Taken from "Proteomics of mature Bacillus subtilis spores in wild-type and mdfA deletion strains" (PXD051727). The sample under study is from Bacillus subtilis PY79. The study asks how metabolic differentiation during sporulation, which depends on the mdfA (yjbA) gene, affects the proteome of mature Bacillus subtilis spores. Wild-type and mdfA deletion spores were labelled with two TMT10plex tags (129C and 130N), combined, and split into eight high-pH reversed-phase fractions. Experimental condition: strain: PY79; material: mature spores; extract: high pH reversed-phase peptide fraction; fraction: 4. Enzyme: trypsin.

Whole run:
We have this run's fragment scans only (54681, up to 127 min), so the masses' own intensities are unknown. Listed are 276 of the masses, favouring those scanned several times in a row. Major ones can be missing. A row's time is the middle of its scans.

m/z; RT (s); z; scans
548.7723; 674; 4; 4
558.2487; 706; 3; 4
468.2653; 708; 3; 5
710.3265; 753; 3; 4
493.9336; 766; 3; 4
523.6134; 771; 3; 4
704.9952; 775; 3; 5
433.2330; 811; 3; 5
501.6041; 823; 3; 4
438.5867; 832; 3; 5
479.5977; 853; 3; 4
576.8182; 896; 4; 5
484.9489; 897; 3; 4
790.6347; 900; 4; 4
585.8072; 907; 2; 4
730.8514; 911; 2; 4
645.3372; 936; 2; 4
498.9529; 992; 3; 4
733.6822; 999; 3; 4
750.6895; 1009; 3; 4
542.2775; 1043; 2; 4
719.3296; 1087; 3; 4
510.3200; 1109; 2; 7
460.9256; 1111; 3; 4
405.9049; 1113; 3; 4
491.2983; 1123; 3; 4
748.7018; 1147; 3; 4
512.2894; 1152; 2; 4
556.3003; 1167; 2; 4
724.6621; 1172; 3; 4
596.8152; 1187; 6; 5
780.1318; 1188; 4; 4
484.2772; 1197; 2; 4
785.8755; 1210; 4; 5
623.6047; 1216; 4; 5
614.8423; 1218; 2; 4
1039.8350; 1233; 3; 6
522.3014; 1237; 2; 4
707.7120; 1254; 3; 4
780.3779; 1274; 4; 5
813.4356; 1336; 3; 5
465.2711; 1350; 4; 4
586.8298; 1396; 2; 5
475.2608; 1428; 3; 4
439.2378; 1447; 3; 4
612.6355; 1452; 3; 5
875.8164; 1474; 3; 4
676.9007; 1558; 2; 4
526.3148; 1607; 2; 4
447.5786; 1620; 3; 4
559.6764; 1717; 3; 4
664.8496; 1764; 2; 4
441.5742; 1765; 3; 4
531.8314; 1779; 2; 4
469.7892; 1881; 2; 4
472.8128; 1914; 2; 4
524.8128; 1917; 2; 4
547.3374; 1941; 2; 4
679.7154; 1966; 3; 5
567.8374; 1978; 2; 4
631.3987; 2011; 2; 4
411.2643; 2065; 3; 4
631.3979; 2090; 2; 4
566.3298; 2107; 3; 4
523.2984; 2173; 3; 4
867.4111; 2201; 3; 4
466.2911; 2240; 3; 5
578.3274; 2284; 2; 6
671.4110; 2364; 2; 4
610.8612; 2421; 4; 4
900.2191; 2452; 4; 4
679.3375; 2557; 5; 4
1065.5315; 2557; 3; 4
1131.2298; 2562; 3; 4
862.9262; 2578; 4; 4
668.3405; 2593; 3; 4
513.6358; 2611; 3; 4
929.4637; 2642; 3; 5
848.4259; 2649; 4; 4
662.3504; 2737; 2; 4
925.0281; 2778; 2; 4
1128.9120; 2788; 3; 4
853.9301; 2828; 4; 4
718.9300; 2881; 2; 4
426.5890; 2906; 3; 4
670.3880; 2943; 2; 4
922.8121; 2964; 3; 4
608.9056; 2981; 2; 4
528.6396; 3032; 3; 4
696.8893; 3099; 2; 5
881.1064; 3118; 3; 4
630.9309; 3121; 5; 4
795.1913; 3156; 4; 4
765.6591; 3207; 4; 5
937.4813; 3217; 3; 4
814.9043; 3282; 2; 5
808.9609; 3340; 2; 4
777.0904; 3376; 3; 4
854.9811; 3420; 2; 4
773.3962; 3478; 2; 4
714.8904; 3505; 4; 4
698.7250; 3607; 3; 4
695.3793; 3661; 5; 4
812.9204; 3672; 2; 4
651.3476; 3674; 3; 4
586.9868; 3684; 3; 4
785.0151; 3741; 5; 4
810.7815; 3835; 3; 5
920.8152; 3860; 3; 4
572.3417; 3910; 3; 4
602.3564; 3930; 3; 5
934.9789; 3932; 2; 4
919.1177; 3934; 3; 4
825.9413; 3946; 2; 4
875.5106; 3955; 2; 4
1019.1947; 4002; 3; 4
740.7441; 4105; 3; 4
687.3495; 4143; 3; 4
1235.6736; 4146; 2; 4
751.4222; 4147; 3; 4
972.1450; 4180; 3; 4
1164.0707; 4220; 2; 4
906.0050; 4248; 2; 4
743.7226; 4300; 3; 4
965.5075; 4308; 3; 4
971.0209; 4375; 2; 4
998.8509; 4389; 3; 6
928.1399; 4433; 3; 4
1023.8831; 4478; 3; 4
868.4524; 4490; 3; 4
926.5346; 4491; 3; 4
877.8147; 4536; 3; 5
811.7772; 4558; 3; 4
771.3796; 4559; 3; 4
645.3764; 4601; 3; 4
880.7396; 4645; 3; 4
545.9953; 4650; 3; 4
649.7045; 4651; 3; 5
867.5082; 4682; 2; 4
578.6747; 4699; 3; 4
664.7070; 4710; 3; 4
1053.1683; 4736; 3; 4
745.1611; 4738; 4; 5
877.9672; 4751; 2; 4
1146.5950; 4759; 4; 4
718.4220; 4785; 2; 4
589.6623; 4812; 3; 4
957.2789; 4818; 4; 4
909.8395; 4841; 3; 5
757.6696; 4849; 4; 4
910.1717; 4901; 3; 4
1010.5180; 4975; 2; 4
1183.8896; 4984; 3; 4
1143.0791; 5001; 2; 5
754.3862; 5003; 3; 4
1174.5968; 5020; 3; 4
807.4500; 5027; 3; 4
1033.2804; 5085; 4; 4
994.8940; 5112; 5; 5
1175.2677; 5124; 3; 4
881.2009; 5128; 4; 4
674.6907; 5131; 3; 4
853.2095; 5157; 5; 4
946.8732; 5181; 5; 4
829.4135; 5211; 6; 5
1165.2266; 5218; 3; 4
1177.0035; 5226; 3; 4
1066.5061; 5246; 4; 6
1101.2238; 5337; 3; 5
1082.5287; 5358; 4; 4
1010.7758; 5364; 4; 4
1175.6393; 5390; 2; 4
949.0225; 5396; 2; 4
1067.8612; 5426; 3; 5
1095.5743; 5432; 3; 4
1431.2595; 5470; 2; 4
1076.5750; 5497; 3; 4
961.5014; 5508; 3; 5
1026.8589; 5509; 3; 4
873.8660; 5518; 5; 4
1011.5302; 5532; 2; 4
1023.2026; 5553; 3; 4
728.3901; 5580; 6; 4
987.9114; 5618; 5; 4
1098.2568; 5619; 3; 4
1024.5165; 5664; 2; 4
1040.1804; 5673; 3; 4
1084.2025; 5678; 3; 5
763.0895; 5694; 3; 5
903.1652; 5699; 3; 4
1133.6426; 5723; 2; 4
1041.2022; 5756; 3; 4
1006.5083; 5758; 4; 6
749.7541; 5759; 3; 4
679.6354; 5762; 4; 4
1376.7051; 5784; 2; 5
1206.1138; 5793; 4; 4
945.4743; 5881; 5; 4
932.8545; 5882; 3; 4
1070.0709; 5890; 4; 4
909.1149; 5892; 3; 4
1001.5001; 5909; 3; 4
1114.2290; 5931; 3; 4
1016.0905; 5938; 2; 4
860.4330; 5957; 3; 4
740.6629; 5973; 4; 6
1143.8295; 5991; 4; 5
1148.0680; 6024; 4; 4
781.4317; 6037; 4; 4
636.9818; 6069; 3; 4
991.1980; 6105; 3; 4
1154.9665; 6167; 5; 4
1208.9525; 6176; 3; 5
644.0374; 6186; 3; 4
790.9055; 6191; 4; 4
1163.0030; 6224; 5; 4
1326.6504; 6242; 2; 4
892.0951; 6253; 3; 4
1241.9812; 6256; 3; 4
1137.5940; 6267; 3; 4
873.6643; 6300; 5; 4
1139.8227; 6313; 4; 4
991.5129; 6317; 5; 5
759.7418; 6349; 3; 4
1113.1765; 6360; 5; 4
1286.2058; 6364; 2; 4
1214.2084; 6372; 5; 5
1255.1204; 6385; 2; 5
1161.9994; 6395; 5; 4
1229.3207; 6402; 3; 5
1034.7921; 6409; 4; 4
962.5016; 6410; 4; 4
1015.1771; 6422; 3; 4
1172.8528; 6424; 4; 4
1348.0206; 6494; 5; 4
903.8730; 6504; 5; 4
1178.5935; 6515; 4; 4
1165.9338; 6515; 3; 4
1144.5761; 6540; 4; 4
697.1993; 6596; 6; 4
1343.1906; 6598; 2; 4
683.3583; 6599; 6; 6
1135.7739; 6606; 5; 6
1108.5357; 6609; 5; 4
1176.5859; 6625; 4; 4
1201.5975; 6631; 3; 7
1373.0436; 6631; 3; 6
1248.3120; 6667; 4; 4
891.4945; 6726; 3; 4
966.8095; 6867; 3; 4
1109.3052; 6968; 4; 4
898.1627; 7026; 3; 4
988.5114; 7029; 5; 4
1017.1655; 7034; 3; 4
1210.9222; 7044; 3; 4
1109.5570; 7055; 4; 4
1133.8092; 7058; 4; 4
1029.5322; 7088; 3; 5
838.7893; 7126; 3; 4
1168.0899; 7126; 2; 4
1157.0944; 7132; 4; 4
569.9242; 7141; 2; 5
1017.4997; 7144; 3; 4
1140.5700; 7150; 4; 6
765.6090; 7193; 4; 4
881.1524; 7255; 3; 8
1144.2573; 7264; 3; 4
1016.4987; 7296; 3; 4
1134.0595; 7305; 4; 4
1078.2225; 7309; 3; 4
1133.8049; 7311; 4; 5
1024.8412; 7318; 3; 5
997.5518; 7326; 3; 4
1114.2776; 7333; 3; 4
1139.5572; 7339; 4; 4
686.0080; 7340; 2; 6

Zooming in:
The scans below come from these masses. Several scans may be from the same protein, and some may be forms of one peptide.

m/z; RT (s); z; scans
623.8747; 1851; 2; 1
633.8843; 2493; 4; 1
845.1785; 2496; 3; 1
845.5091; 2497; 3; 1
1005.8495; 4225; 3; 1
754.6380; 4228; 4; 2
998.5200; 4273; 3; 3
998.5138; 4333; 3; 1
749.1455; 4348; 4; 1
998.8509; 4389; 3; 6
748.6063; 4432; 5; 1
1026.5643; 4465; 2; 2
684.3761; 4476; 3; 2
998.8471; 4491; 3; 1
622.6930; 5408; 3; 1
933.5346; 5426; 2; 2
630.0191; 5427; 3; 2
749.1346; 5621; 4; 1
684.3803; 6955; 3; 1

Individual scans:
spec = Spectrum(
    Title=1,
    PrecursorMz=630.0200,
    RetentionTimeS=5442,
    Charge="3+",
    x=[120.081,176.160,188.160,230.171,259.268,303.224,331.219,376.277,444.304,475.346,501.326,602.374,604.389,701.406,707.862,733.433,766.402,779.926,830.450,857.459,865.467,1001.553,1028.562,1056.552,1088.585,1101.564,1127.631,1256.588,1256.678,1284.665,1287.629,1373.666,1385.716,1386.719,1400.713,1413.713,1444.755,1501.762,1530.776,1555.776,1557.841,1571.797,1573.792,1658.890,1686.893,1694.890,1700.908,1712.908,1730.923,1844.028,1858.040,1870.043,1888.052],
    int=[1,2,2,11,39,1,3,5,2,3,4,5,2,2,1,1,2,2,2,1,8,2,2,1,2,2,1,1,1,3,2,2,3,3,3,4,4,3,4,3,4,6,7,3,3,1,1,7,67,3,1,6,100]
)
Matched peaks: no assignments
Candidate sequences: unassigned

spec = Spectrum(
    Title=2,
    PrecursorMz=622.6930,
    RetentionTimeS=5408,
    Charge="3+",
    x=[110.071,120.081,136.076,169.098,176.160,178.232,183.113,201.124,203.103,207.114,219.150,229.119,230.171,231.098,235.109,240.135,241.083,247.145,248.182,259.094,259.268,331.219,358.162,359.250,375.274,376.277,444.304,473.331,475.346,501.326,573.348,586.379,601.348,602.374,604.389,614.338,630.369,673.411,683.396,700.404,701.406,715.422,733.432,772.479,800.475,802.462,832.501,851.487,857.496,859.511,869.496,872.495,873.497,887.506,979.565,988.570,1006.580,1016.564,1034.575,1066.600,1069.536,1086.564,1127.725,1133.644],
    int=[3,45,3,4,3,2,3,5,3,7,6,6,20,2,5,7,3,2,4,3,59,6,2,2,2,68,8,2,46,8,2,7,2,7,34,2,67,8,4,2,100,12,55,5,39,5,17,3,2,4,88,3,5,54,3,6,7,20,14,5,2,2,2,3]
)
Matched peaks:
mz,ion
701.41,b(5)
869.50,b(7)-H2O
376.28,y(1)
630.37,b(4)
733.43,y(4)
887.51,b(7)
475.35,y(2)
120.08,immonium F
800.48,b(6)
604.39,y(3)
230.17,cleaved tag
1016.56,b(8)-H2O
832.50,y(5)
1034.58,b(8)
715.42,y(4)-H2O
501.33,b(3)
444.30,b(2)
673.41,a(5)
207.11,int. SF-CO
602.37,a(4)
1006.58,a(8)
586.38,y(3)-H2O
229.12,int. VE
331.22,b(1)
219.15,int. FV-CO
201.12,int. VE-CO
772.48,a(6)
1066.60,y(7)
235.11,int. SF
683.40,b(5)-H2O
859.51,a(7)
241.08,int. EE-H2O
259.09,int. EE
1133.64,b(9)
979.57,y(6)
473.33,a(3)
247.15,int. FV
358.16,int. VEE
231.10,int. EE-CO
359.25,y(1)-NH3
Candidate sequences:
  [TMT6plex]-TLGEAVSFVEEVK[TMT6plex] (prob. 99%)

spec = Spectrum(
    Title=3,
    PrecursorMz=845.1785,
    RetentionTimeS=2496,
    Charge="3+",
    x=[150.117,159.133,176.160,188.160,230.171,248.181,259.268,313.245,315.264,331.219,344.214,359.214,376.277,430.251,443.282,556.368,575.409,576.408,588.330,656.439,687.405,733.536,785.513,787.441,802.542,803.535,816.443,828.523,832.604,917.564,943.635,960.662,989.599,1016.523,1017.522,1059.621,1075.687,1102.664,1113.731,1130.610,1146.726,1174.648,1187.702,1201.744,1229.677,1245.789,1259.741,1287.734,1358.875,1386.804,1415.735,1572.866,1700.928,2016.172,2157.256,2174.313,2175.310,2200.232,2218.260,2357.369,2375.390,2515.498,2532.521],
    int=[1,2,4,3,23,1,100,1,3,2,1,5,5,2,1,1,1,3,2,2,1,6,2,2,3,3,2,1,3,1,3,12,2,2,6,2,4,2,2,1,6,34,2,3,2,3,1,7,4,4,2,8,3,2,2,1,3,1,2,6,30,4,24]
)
Matched peaks:
mz,ion
1174.65,b(7)
2532.52,precursor
230.17,cleaved tag
960.66,y(4)
1572.87,b(11)
1287.73,b(8)
1146.73,y(6)
733.54,y(2)
376.28,y(1)
359.21,b(1)
1358.88,y(8)
1075.69,y(5)
1386.80,b(9)
943.64,y(4)-NH3
2175.31,y(14) M+1
832.60,y(3)
1700.93,b(12)
1245.79,y(7)
331.22,a(1)
430.25,b(2)
2157.26,b(14)
1059.62,b(6)
1259.74,a(8)
2174.31,y(14)
Candidate sequences:
  [TMT6plex]-EAGK[TMT6plex]TNDLVADQVK[TMT6plex]K[TMT6plex] at M+1 (prob. 99%)

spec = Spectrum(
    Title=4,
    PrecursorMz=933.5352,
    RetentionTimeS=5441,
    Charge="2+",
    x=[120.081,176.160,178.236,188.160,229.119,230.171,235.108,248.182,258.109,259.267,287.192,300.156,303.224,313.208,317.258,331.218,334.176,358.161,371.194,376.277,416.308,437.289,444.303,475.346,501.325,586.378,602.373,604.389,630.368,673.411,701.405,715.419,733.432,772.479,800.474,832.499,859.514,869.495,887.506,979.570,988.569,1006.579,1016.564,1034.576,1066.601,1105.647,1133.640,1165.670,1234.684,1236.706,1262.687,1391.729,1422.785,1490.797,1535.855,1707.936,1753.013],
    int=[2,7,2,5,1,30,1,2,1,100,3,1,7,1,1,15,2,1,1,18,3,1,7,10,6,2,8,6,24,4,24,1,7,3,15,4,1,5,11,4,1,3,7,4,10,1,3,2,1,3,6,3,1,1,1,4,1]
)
Same neutral mass as scan 2, in a different charge state. Shared peaks include scan 2's b(9), y(1), y(2), y(3), y(4), y(5), y(6) and y(7).
Matched peaks:
mz,ion
230.17,cleaved tag
630.37,b(4)
701.41,b(5)
376.28,y(1)
331.22,b(1)
800.47,b(6)
887.51,b(7)
1066.60,y(7)
475.35,y(2)
602.37,a(4)
733.43,y(4)
1016.56,b(8)-H2O
444.30,b(2)
303.22,a(1)
501.33,b(3)
604.39,y(3)
1262.69,b(10)
869.50,b(7)-H2O
832.50,y(5)
979.57,y(6)
673.41,a(5)
1034.58,b(8)
1133.64,b(9)
772.48,a(6)
1006.58,a(8)
416.31,a(2)
1391.73,b(11)
1236.71,y(9)
1165.67,y(8)
120.08,immonium F
586.38,y(3)-H2O
334.18,int. VSF
258.11,int. GEA
859.51,a(7)
235.11,int. SF
715.42,y(4)-H2O
358.16,int. VEE
229.12,int. VE
1490.80,b(12)
1535.86,y(12)
371.19,int. LGEA
1234.68,a(10)
300.16,int. LGE
1105.65,a(9)
Candidate sequences:
  [TMT6plex]-TLGEAVSFVEEVK[TMT6plex] (prob. 99%)

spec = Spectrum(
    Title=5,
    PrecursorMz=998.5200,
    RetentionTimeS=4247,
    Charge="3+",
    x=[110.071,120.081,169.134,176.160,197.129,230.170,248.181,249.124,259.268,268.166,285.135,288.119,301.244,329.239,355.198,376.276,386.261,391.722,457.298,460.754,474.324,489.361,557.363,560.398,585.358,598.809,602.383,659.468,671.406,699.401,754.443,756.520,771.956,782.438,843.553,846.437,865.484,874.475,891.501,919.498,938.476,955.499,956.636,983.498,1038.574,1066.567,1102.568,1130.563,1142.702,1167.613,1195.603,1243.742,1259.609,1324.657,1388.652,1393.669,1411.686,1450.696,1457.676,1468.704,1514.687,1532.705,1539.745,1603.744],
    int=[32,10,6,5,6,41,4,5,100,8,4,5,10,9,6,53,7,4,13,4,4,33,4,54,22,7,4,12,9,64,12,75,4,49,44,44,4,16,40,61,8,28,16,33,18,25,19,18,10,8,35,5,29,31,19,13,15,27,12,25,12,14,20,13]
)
Matched peaks:
mz,ion
756.52,y(5)
699.40,b(5)
919.50,b(7)-CH4SO
560.40,y(3)
376.28,y(1)
782.44,b(6)-CH4SO
846.44,b(6)
843.55,y(6)
230.17,cleaved tag
1195.60,b(9)-CH4SO
489.36,y(2)
983.50,b(7)
110.07,immonium H
1324.66,y(23)-NH3(2+)
1259.61,b(9)
955.50,a(7)
1468.70,b(12)-CH4SO
1066.57,b(8)-CH4SO
585.36,b(4)
1539.75,b(13)-CH4SO
1388.65,b(10)
1102.57,a(8)
1130.56,b(8)
956.64,y(7)
1411.69,b(11)-CH4SO
1532.71,b(12)
1603.74,b(13)
457.30,b(3)
1514.69,b(12)-H2O
1457.68,b(11)-H2O
659.47,y(4)
1142.70,y(9)
301.24,a(1)
120.08,immonium F
329.24,b(1)
671.41,a(5)
268.17,int. PVA
386.26,b(2)
169.13,int. PV-CO
197.13,int. PV
355.20,int. SPVA
288.12,int. TGE
249.12,int. FT
1243.74,y(10)
557.36,a(4)
285.14,int. HF
Candidate sequences:
  [TMT6plex]-VGAQNM[Oxidation]HFEESGAFTGEISPVALK[TMT6plex] (prob. 99%)

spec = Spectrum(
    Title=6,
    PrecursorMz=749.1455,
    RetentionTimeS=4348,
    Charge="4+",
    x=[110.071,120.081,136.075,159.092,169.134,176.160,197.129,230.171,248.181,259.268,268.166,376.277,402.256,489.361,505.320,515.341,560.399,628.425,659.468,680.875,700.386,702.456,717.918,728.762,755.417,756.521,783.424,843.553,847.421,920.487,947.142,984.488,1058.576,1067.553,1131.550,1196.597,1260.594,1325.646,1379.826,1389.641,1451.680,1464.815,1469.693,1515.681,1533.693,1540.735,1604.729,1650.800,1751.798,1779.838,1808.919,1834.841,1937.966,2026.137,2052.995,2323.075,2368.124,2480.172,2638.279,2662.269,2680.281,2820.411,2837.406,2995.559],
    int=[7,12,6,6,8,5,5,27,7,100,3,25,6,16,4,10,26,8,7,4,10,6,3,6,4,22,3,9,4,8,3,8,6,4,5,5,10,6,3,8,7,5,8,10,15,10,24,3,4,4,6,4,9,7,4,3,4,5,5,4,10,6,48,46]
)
Same neutral mass as scan 5, at another charge, but 2 min later. The peaks in common include that scan's y(1), y(2), y(3), y(4), y(5) and y(6).
Matched peaks:
mz,ion
230.17,cleaved tag
560.40,y(3)
376.28,y(1)
756.52,y(5)
489.36,y(2)
120.08,immonium F
1515.68,b(12)-NH3
843.55,y(6)
659.47,y(4)
110.07,immonium H
1196.60,y(20)-NH3(2+)
1834.84,b(15)-NH3
268.17,int. PVA
Candidate sequences:
  [TMT6plex]-VGAQNM[Oxidation]HFEESGAFTGEISPVALK[TMT6plex] (prob. 90%)

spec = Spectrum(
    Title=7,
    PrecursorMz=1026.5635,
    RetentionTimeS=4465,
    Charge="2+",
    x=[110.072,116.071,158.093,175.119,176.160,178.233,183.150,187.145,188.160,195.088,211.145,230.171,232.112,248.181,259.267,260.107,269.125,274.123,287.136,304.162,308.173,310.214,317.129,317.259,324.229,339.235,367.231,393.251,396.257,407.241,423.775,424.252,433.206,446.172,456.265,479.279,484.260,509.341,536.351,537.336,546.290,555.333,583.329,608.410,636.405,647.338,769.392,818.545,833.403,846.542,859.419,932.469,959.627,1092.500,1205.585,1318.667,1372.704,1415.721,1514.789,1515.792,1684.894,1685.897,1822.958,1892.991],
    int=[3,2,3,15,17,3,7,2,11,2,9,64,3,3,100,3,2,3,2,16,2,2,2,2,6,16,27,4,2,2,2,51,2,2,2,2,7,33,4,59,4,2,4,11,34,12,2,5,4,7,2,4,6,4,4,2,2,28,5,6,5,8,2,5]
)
Matched peaks:
mz,ion
230.17,cleaved tag
537.34,b(3)
424.25,b(2)
636.41,b(4)
509.34,a(3)
1415.72,y(12)
367.23,b(1)
339.24,a(1)
304.16,y(2)
175.12,y(1)
647.34,y(5)
608.41,a(4)
211.15,int. PI
1685.90,y(15) M+1
846.54,b(6)
183.15,int. PI-CO
484.26,int. PIIC[Carbamidomethyl]
1515.79,y(13) M+1
324.23,int. PII
959.63,b(7)
818.55,a(6)
1684.89,y(15)
1514.79,y(13)
1092.50,y(9)
1205.59,y(10)
833.40,y(7)
932.47,y(8)
583.33,int. PIIC[Carbamidomethyl]V
546.29,y(4)
110.07,immonium H
274.12,int. IC[Carbamidomethyl]
158.09,y(1)-NH3
232.11,int. C[Carbamidomethyl]V-CO
260.11,int. C[Carbamidomethyl]V
287.14,y(2)-NH3
446.17,int. C[Carbamidomethyl]VGE
396.26,a(2)
317.13,int. C[Carbamidomethyl]VG
310.21,int. IVP
1318.67,y(11)
433.21,y(3)
Candidate sequences:
  [TMT6plex]-HGIVPIIC[Carbamidomethyl]VGETLEER at M+1 (prob. 99%)

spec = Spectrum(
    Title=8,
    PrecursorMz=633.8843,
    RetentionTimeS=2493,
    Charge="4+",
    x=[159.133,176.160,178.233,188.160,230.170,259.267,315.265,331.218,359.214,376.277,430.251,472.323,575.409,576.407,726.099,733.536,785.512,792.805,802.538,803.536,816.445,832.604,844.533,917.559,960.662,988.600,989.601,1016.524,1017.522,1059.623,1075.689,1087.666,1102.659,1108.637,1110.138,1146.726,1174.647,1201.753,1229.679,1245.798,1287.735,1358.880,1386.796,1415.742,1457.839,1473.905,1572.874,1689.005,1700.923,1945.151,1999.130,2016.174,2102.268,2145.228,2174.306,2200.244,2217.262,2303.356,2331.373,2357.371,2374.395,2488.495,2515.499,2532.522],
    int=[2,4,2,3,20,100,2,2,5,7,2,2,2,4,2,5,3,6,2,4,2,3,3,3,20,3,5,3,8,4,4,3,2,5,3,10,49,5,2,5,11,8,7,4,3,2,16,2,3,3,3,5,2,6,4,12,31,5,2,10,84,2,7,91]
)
Matched peaks:
mz,ion
2532.52,precursor
1174.65,b(7)
230.17,cleaved tag
960.66,y(4)
1572.87,b(11)
1287.74,b(8)
1146.73,y(6)
1358.88,y(8)
376.28,y(1)
1386.80,b(9)
733.54,y(2)
1245.80,y(7)
359.21,b(1)
2174.31,y(14)
1059.62,b(6)
1075.69,y(5)
832.60,y(3)
1700.92,b(12)
1087.67,y(14)(2+)
844.53,b(4)
1457.84,b(10)
472.32,y(4)-NH3(2+)
1689.01,y(11)
1473.91,y(9)
430.25,b(2)
331.22,a(1)
Candidate sequences:
  [TMT6plex]-EAGK[TMT6plex]TNDLVADQVK[TMT6plex]K[TMT6plex] (prob. 99%)

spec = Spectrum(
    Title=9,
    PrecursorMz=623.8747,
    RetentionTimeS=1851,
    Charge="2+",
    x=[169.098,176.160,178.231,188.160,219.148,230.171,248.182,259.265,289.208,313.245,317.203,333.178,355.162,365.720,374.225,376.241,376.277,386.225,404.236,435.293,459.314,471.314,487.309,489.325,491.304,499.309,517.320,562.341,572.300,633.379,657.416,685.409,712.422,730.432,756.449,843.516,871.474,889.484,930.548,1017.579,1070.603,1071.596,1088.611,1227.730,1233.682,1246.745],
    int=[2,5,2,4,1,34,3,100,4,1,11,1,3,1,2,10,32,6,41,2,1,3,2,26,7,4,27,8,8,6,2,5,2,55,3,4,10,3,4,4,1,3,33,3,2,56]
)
Matched peaks:
mz,ion
1246.75,precursor
730.43,y(5)
404.24,b(2)
230.17,cleaved tag
376.28,y(1)
517.32,b(3)
489.33,a(3)
317.20,b(1)
376.24,a(2)
871.47,b(7)
562.34,y(3)
491.30,y(2)
386.23,b(2)-H2O
633.38,y(4)
685.41,b(5)
289.21,a(1)
499.31,b(3)-H2O
930.55,y(7)
843.52,y(6)
355.16,int. PAAD
756.45,b(6)
712.42,y(5)-H2O
169.10,int. PA
657.42,a(5)
365.72,y(5)(2+)
Candidate sequences:
  [TMT6plex]-SSIPAADK[TMT6plex] (prob. 99%)

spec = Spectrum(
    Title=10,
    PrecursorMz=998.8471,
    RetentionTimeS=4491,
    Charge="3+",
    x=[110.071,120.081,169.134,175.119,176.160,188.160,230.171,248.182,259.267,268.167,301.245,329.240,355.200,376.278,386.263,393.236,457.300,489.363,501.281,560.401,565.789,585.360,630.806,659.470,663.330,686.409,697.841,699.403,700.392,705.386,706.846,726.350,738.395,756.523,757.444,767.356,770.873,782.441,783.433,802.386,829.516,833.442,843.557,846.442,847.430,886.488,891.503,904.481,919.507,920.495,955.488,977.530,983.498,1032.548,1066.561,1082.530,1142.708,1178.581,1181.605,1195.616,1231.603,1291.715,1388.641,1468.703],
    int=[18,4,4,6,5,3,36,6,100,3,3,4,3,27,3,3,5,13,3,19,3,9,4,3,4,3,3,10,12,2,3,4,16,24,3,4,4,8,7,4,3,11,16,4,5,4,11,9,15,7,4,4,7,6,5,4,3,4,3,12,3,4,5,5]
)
Matched peaks:
mz,ion
230.17,cleaved tag
376.28,y(1)
756.52,y(5)
560.40,y(3)
110.07,immonium H
843.56,y(6)
919.51,b(7)-CH4SO
489.36,y(2)
1195.62,b(9)-CH4SO
699.40,b(5)
585.36,b(4)
782.44,b(6)-CH4SO
983.50,b(7)
457.30,b(3)
1468.70,b(12)-CH4SO
846.44,b(6)
120.08,immonium F
329.24,b(1)
355.20,int. SPVA
301.25,a(1)
268.17,int. PVA
386.26,b(2)
659.47,y(4)
565.79,b(8)(2+)
1142.71,y(9)
Candidate sequences:
  [TMT6plex]-VGAQNM[Oxidation]HFEESGAFTGEISPVALK[TMT6plex] at M+1 (prob. 50%)
  anything else (prob. 50%)

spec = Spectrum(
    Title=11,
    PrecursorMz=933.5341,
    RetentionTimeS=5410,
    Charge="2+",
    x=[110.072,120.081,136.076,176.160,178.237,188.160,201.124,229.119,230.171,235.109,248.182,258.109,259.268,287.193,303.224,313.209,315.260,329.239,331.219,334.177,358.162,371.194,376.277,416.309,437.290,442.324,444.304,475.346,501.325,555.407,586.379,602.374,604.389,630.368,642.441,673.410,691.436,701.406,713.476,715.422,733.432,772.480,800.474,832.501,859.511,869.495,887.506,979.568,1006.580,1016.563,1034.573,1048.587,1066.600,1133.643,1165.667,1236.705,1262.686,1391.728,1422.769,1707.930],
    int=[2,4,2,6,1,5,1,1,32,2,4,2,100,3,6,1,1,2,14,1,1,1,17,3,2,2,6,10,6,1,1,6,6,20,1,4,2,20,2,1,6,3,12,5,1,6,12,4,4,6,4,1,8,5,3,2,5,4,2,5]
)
Same precursor as scan 4. Shared peaks include scan 4's y(2), y(3), y(4), y(5), y(6), y(7), y(8) and y(9).
Matched peaks:
mz,ion
230.17,cleaved tag
701.41,b(5)
630.37,b(4)
376.28,y(1)
331.22,b(1)
800.47,b(6)
887.51,b(7)
475.35,y(2)
1066.60,y(7)
602.37,a(4)
733.43,y(4)
604.39,y(3)
1016.56,b(8)-H2O
444.30,b(2)
869.50,b(7)-H2O
501.33,b(3)
303.22,a(1)
1133.64,b(9)
832.50,y(5)
1262.69,b(10)
1034.57,b(8)
120.08,immonium F
673.41,a(5)
979.57,y(6)
1391.73,b(11)
1006.58,a(8)
772.48,a(6)
1165.67,y(8)
416.31,a(2)
1236.71,y(9)
1422.77,y(11)
258.11,int. GEA
235.11,int. SF
586.38,y(3)-H2O
334.18,int. VSF
201.12,int. VE-CO
715.42,y(4)-H2O
859.51,a(7)
358.16,int. VEE
229.12,int. VE
371.19,int. LGEA
1048.59,y(7)-H2O
Candidate sequences:
  [TMT6plex]-TLGEAVSFVEEVK[TMT6plex] (prob. 99%)

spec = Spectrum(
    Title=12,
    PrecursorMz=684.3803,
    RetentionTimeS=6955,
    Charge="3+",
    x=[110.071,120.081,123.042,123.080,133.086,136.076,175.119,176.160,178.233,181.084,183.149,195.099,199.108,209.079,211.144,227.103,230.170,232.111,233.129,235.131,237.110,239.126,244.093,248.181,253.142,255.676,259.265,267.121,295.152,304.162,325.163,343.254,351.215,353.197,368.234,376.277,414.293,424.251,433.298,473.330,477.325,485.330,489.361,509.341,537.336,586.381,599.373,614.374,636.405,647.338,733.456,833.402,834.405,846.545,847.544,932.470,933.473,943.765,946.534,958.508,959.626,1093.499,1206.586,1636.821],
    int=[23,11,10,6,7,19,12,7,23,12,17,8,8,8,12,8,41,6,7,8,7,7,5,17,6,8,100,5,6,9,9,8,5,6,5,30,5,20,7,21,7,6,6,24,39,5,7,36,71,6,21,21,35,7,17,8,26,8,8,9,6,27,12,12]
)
Matched peaks:
mz,ion
636.41,b(4)
230.17,cleaved tag
537.34,b(3)
509.34,a(3)
110.07,immonium H
733.46,b(5)
833.40,y(7)
424.25,b(2)
175.12,y(1)
304.16,y(2)
932.47,y(8)
846.55,b(6)
959.63,b(7)
647.34,y(5)
Candidate sequences:
  [TMT6plex]-HGIVPIIC[Carbamidomethyl]VGETLEER (prob. 99%)

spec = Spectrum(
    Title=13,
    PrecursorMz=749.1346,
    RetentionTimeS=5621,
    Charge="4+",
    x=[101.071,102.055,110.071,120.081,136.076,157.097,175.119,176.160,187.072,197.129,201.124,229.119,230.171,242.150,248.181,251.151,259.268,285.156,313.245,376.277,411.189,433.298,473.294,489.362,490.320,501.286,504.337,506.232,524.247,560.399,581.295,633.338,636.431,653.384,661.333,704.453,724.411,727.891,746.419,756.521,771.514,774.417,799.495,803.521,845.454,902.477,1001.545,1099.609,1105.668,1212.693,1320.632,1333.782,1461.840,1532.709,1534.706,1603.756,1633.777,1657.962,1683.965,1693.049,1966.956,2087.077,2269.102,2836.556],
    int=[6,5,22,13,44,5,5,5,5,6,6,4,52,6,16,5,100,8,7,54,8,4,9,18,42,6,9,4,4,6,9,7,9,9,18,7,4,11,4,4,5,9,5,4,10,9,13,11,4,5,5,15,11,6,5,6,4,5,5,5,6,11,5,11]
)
The same neutral mass as scan 5, at another charge, but 23 min later. Shared peaks include that scan's b(12), b(13), y(1), y(2), y(3) and y(5).
Matched peaks:
mz,ion
376.28,y(1)
230.17,cleaved tag
110.07,immonium H
489.36,y(2)
120.08,immonium F
1603.76,b(13)
560.40,y(3)
1532.71,b(12)
101.07,immonium Q
102.06,immonium E
756.52,y(5)
Candidate sequences:
  [TMT6plex]-VGAQNM[Oxidation]HFEESGAFTGEISPVALK[TMT6plex] (prob. 90%)

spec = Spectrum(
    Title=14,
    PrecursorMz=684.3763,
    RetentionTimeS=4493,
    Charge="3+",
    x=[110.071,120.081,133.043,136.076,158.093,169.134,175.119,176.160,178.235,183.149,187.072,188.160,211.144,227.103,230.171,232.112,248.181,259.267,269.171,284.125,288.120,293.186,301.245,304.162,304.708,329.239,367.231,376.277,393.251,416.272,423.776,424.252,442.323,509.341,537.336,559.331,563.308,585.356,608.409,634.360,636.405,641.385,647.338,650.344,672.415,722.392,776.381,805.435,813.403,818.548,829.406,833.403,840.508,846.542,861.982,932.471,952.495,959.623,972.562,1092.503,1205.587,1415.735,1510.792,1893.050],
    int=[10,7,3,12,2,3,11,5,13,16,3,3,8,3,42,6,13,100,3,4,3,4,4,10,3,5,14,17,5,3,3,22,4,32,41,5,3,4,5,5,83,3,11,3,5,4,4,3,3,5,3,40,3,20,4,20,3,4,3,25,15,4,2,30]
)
Same precursor as scan 12, but 41 min earlier. The peaks in common include that scan's b(4), b(6), b(7), y(1), y(2), y(5), y(7) and y(8).
Matched peaks:
mz,ion
636.41,b(4)
230.17,cleaved tag
537.34,b(3)
833.40,y(7)
509.34,a(3)
1092.50,y(9)
424.25,b(2)
932.47,y(8)
846.54,b(6)
183.15,int. PI-CO
1205.59,y(10)
367.23,b(1)
175.12,y(1)
647.34,y(5)
110.07,immonium H
304.16,y(2)
211.14,int. PI
608.41,a(4)
818.55,a(6)
776.38,y(6)
1415.74,y(12)
959.62,b(7)
269.17,b(3)(2+)
423.78,b(6)(2+)
133.04,immonium C(cam)
805.44,y(14)-H2O(2+)
187.07,int. GE
288.12,int. GET
158.09,y(1)-NH3
Candidate sequences:
  [TMT6plex]-HGIVPIIC[Carbamidomethyl]VGETLEER (prob. 99%)

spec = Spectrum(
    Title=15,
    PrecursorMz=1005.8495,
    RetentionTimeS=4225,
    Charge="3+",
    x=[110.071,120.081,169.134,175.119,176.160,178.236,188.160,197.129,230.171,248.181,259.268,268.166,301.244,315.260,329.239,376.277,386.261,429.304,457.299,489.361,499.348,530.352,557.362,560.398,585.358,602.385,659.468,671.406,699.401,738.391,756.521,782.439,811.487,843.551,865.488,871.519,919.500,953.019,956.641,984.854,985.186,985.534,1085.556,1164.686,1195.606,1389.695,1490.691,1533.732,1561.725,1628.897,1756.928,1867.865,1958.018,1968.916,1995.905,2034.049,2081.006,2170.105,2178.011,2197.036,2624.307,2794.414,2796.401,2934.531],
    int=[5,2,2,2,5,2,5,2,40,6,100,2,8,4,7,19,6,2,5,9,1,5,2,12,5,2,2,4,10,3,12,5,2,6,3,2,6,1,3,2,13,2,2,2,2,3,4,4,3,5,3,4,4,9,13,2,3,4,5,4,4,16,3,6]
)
Compared with scan 6, this peptide measures about 21.97 Da heavier. Recurring here: that scan's y(1), y(2), y(3), y(4), y(5) and y(6).
Matched peaks:
mz,ion
230.17,cleaved tag
376.28,y(1)
1995.91,b(17)-CH4SO
756.52,y(5)
560.40,y(3)
699.40,b(5)
489.36,y(2)
301.24,a(1)
329.24,b(1)
919.50,b(7)-CH4SO
386.26,b(2)
843.55,y(6)
585.36,b(4)
457.30,b(3)
110.07,immonium H
782.44,b(6)-CH4SO
671.41,a(5)
2170.11,y(18)
956.64,y(7)
1756.93,y(15)
1195.61,b(9)-CH4SO
557.36,a(4)
429.30,a(3)
268.17,int. PVA
1164.69,y(9)
120.08,immonium F
1085.56,y(18)(2+)
659.47,y(4)
Candidate sequences:
  [TMT6plex]-VGAQNM[Oxidation]HFEESGAFTGEISPVALK[TMT6plex], carrying a sodium ion in place of a proton (+21.982 Da) at an undetermined site (prob. 90%)

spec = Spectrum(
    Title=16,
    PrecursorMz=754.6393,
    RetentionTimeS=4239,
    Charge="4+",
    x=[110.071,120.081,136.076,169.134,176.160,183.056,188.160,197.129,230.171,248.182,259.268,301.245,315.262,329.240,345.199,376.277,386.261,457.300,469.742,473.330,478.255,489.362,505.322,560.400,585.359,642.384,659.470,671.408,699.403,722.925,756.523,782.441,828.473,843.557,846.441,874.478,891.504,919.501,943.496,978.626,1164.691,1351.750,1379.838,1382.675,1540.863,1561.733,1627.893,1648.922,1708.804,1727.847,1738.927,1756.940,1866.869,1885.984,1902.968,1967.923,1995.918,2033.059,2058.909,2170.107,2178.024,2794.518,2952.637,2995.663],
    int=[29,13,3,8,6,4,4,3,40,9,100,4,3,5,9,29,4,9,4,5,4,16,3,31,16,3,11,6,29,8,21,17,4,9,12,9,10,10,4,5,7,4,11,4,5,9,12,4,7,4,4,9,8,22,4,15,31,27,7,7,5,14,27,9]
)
The same neutral mass as scan 15, in a different charge state and at about the same time. Shared peaks include that scan's y(2), y(3), y(4), y(5), y(6), y(9), y(15) and y(18).
Matched peaks:
mz,ion
230.17,cleaved tag
1995.92,b(17)-CH4SO
560.40,y(3)
110.07,immonium H
376.28,y(1)
699.40,b(5)
2033.06,y(17)
1885.98,y(16)
756.52,y(5)
782.44,b(6)-CH4SO
489.36,y(2)
585.36,b(4)
120.08,immonium F
846.44,b(6)
1627.89,y(14)
659.47,y(4)
919.50,b(7)-CH4SO
457.30,b(3)
1756.94,y(15)
843.56,y(6)
169.13,int. PV-CO
2170.11,y(18)
1164.69,y(9)
671.41,a(5)
1540.86,y(13)
329.24,b(1)
1738.93,y(15)-H2O
386.26,b(2)
301.25,a(1)
943.50,y(16)(2+)
197.13,int. PV
Candidate sequences:
  [TMT6plex]-VGAQNM[Oxidation]HFEESGAFTGEISPVALK[TMT6plex] and a sodium ion in place of a proton (+21.982 Da), position not fixed by the fragments (prob. 90%)

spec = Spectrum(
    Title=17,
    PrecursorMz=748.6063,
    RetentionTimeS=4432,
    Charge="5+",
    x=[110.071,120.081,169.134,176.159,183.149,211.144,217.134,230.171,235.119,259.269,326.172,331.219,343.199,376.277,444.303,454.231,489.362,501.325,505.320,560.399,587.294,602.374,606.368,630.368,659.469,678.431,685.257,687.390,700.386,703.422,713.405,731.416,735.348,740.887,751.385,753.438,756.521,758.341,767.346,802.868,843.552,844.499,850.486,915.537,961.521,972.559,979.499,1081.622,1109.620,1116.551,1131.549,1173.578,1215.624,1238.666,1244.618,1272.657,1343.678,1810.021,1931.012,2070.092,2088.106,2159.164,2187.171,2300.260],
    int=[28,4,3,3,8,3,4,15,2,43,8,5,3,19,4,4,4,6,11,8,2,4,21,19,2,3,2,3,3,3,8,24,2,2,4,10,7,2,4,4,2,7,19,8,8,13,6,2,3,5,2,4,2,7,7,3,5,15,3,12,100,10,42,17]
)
Matched peaks:
mz,ion
110.07,immonium H
376.28,y(1)
230.17,cleaved tag
713.41,b(10)-NH3(2+)
560.40,y(3)
756.52,y(5)
489.36,y(2)
120.08,immonium F
659.47,y(4)
843.55,y(6)
Candidate sequences:
  [TMT6plex]-GTDLK[TMT6plex]VGAQNM[Oxidation]HFEESGAFTGEISPVALK[TMT6plex] at M+2 (prob. 85%)
  anything else (prob. 15%)

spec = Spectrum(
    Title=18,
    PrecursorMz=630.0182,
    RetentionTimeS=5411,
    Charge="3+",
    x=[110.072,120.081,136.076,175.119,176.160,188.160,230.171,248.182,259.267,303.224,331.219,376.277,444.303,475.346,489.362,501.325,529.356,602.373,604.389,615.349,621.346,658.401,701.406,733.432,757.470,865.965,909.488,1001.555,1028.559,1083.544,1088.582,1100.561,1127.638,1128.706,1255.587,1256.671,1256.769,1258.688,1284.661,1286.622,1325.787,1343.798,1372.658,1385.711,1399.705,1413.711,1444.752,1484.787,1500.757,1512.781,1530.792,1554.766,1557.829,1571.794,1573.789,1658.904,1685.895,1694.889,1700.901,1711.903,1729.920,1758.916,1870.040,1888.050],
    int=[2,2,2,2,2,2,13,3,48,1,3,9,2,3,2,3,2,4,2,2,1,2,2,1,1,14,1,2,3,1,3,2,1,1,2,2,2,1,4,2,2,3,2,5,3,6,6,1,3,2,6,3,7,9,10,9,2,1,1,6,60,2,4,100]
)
Matched peaks:
mz,ion
1888.05,precursor
230.17,cleaved tag
376.28,y(1)
1557.83,y(12)
1413.71,b(11)
1444.75,y(11)
1385.71,a(11)
1284.66,b(10)
1088.58,y(7)
331.22,b(1)
501.33,b(3)
475.35,y(2)
120.08,immonium F
604.39,y(3)
1256.67,a(10)
444.30,b(2)
1001.56,y(6)
701.41,b(5)
1512.78,b(12)
303.22,a(1)
1484.79,a(12)
1258.69,y(9)
Candidate sequences:
  [TMT6plex]-TLGEAVSFVEEVK[TMT6plex] + a sodium ion in place of a proton (+21.982 Da) (site open) (prob. 40%)
  anything else (prob. 60%)

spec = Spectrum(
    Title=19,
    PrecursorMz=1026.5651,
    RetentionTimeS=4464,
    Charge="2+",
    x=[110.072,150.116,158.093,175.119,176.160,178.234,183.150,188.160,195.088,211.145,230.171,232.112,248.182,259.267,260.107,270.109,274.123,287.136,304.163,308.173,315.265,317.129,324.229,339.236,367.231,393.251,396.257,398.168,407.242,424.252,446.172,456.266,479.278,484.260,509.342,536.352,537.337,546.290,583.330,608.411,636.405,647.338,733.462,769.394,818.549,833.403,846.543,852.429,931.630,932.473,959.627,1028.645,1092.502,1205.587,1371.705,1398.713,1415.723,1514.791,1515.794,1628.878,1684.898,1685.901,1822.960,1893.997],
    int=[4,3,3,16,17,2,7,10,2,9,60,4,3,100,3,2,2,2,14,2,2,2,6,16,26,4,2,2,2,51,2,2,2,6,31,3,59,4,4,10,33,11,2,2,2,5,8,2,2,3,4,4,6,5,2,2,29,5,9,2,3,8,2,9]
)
Matched peaks:
mz,ion
230.17,cleaved tag
537.34,b(3)
424.25,b(2)
636.41,b(4)
509.34,a(3)
1415.72,y(12)
367.23,b(1)
175.12,y(1)
339.24,a(1)
304.16,y(2)
647.34,y(5)
608.41,a(4)
1515.79,y(13) M+1
211.15,int. PI
1685.90,y(15) M+1
846.54,b(6)
183.15,int. PI-CO
324.23,int. PII
484.26,int. PIIC[Carbamidomethyl]
1092.50,y(9)
833.40,y(7)
1205.59,y(10)
1514.79,y(13)
583.33,int. PIIC[Carbamidomethyl]V
959.63,b(7)
232.11,int. C[Carbamidomethyl]V-CO
546.29,y(4)
110.07,immonium H
1684.90,y(15)
932.47,y(8)
158.09,y(1)-NH3
260.11,int. C[Carbamidomethyl]V
317.13,int. C[Carbamidomethyl]VG
287.14,y(2)-NH3
274.12,int. IC[Carbamidomethyl]
818.55,a(6)
733.46,b(5)
446.17,int. C[Carbamidomethyl]VGE
396.26,a(2)
931.63,a(7)
Candidate sequences:
  [TMT6plex]-HGIVPIIC[Carbamidomethyl]VGETLEER at M+1 (prob. 99%)

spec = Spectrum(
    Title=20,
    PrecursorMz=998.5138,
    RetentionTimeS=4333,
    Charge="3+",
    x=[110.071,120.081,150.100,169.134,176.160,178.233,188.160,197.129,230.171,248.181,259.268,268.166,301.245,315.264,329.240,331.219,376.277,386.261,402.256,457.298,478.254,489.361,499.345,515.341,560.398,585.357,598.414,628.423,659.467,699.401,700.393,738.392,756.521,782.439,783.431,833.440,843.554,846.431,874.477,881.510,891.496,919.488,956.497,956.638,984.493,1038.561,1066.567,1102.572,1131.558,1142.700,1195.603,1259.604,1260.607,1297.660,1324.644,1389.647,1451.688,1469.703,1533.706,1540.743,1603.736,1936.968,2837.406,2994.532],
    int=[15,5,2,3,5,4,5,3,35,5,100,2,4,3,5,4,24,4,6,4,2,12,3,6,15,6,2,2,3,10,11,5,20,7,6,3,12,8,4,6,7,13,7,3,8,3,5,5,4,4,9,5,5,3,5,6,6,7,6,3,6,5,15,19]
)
The same neutral mass as scan 13, at another charge, but 21 min earlier. The peaks in common include scan 13's b(13), y(1), y(2), y(3) and y(5).
Matched peaks:
mz,ion
230.17,cleaved tag
376.28,y(1)
756.52,y(5)
560.40,y(3)
110.07,immonium H
843.55,y(6)
489.36,y(2)
699.40,b(5)
1195.60,b(9)-CH4SO
846.43,b(6)
782.44,b(6)-CH4SO
585.36,b(4)
1603.74,b(13)
329.24,b(1)
1066.57,b(8)-CH4SO
120.08,immonium F
1260.61,b(9) M+1
1259.60,b(9)
1324.64,y(23)-NH3(2+)
386.26,b(2)
457.30,b(3)
301.25,a(1)
1142.70,y(9)
659.47,y(4)
956.64,y(7)
268.17,int. PVA
Candidate sequences:
  [TMT6plex]-VGAQNM[Oxidation]HFEESGAFTGEISPVALK[TMT6plex] (prob. 90%)

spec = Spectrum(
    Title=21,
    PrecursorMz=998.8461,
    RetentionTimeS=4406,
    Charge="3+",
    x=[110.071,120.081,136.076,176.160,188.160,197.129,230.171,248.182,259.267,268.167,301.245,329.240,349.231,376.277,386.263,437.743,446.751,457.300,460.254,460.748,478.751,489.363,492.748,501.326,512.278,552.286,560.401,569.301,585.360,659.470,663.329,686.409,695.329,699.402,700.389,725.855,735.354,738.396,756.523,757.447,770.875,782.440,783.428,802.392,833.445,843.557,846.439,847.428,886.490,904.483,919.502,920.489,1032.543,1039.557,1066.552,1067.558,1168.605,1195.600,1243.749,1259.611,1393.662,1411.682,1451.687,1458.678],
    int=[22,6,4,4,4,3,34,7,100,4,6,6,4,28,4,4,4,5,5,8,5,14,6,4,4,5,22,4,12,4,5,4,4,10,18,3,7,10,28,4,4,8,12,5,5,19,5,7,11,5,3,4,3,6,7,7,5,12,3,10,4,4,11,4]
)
Compared with scan 6, the neutral mass is about 0.96 Da heavier. Recurring here: scan 6's y(1), y(2), y(3), y(4), y(5) and y(6).
Matched peaks:
mz,ion
230.17,cleaved tag
756.52,y(5)
376.28,y(1)
110.07,immonium H
560.40,y(3)
843.56,y(6)
700.39,b(5)
489.36,y(2)
585.36,b(4)
783.43,b(6)-CH4SO
847.43,b(6)
1067.56,b(8)-CH4SO
120.08,immonium F
329.24,b(1)
301.25,a(1)
492.75,b(7)(2+)
457.30,b(3)
920.49,b(7)-CH4SO
386.26,b(2)
695.33,b(10)(2+)
268.17,int. PVA
659.47,y(4)
1243.75,y(10)
Candidate sequences:
  [TMT6plex]-VGAQN[Deamidated]M[Oxidation]HFEESGAFTGEISPVALK[TMT6plex] (prob. 75%)
  [TMT6plex]-VGAQNM[Oxidation]HFEESGAFTGEISPVALK[TMT6plex] at M+1 (prob. 10%)

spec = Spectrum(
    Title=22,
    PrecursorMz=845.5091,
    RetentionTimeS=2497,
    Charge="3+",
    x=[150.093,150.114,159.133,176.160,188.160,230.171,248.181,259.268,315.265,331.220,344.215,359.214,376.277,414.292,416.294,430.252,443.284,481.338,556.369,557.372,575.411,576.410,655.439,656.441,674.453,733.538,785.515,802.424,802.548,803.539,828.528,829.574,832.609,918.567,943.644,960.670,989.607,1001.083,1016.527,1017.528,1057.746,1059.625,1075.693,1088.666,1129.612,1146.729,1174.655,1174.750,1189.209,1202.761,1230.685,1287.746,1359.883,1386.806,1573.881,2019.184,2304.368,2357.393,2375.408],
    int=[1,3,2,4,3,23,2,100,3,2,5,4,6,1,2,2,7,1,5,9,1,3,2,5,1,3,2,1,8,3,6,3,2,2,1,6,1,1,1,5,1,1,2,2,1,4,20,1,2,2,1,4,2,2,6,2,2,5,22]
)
Matched peaks:
mz,ion
230.17,cleaved tag
1174.66,b(7)
960.67,y(4)
376.28,y(1)
359.21,b(1)
1287.75,b(8)
1146.73,y(6)
733.54,y(2)
1386.81,b(9)
832.61,y(3)
331.22,a(1)
430.25,b(2)
1075.69,y(5)
1059.63,b(6)
943.64,y(4)-NH3
Candidate sequences:
  [TMT6plex]-EAGK[TMT6plex]TNDLVADQVK[TMT6plex]K[TMT6plex] at M+2 (prob. 99%)

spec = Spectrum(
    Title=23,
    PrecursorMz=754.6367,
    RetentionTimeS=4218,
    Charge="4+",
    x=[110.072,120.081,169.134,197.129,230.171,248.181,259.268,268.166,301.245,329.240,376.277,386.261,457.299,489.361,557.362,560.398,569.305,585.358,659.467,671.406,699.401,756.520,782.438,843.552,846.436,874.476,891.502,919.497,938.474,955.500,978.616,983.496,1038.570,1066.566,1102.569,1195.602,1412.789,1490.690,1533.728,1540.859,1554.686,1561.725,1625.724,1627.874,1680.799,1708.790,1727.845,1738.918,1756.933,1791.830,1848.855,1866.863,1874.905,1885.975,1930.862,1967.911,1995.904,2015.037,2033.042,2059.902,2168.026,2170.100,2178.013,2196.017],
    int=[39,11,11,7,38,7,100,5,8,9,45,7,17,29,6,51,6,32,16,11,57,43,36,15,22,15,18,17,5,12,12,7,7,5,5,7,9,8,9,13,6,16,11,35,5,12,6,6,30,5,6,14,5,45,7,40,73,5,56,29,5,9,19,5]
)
Same neutral mass and time as scan 15, whose b(5), y(2), y(3), y(4), y(5), y(6), y(15) and y(18) are here too. So it is probably the same peptide, though this scan can't settle it alone.
Matched peaks: no assignments
Candidate sequences: no reliable match

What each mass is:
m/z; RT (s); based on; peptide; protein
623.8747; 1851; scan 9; [TMT6plex]-SSIPAADK[TMT6plex]; tpiA
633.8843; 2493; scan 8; [TMT6plex]-EAGK[TMT6plex]TNDLVADQVK[TMT6plex]K[TMT6plex]; tpiA
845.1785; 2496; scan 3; [TMT6plex]-EAGK[TMT6plex]TNDLVADQVK[TMT6plex]K[TMT6plex] at M+1; tpiA
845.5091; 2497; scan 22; [TMT6plex]-EAGK[TMT6plex]TNDLVADQVK[TMT6plex]K[TMT6plex] at M+2; tpiA
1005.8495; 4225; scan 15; [TMT6plex]-VGAQNM[Oxidation]HFEESGAFTGEISPVALK[TMT6plex] and a sodium ion in place of a proton (+21.982 Da), position not fixed by the fragments; tpiA
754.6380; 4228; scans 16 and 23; [TMT6plex]-VGAQNM[Oxidation]HFEESGAFTGEISPVALK[TMT6plex] with a sodium ion in place of a proton (+21.982 Da) (unlocalised); tpiA
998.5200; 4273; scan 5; [TMT6plex]-VGAQNM[Oxidation]HFEESGAFTGEISPVALK[TMT6plex]; tpiA
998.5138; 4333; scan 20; [TMT6plex]-VGAQNM[Oxidation]HFEESGAFTGEISPVALK[TMT6plex]; tpiA
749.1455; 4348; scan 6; [TMT6plex]-VGAQNM[Oxidation]HFEESGAFTGEISPVALK[TMT6plex]; tpiA
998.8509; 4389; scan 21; [TMT6plex]-VGAQN[Deamidated]M[Oxidation]HFEESGAFTGEISPVALK[TMT6plex] (uncertain); tpiA
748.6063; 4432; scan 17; [TMT6plex]-GTDLK[TMT6plex]VGAQNM[Oxidation]HFEESGAFTGEISPVALK[TMT6plex] at M+2; tpiA
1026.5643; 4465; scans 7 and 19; [TMT6plex]-HGIVPIIC[Carbamidomethyl]VGETLEER at M+1; tpiA
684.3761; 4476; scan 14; [TMT6plex]-HGIVPIIC[Carbamidomethyl]VGETLEER; tpiA
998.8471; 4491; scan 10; [TMT6plex]-VGAQNM[Oxidation]HFEESGAFTGEISPVALK[TMT6plex] at M+1 (uncertain); tpiA, if the peptide is right
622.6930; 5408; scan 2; [TMT6plex]-TLGEAVSFVEEVK[TMT6plex]; tpiA
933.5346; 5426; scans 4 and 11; [TMT6plex]-TLGEAVSFVEEVK[TMT6plex]; tpiA
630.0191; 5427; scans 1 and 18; [TMT6plex]-TLGEAVSFVEEVK[TMT6plex] plus a sodium ion in place of a proton (+21.982 Da), site not determined (only a guess); tpiA, if the peptide is right
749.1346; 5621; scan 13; [TMT6plex]-VGAQNM[Oxidation]HFEESGAFTGEISPVALK[TMT6plex]; tpiA
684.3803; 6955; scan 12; [TMT6plex]-HGIVPIIC[Carbamidomethyl]VGETLEER; tpiA

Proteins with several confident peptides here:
- Scans 2, 3, 4, 5, 6, 7, 8, 9, 11, 12, 13, 14, 15, 16, 17, 19, 20, 21 and 22: 6 peptides of Triosephosphate isomerase (tpiA, P27876). These scans cover residues 15-35, 56-84 and 119-149 of its 253 residues. Scans 10 and 18 may belong here too.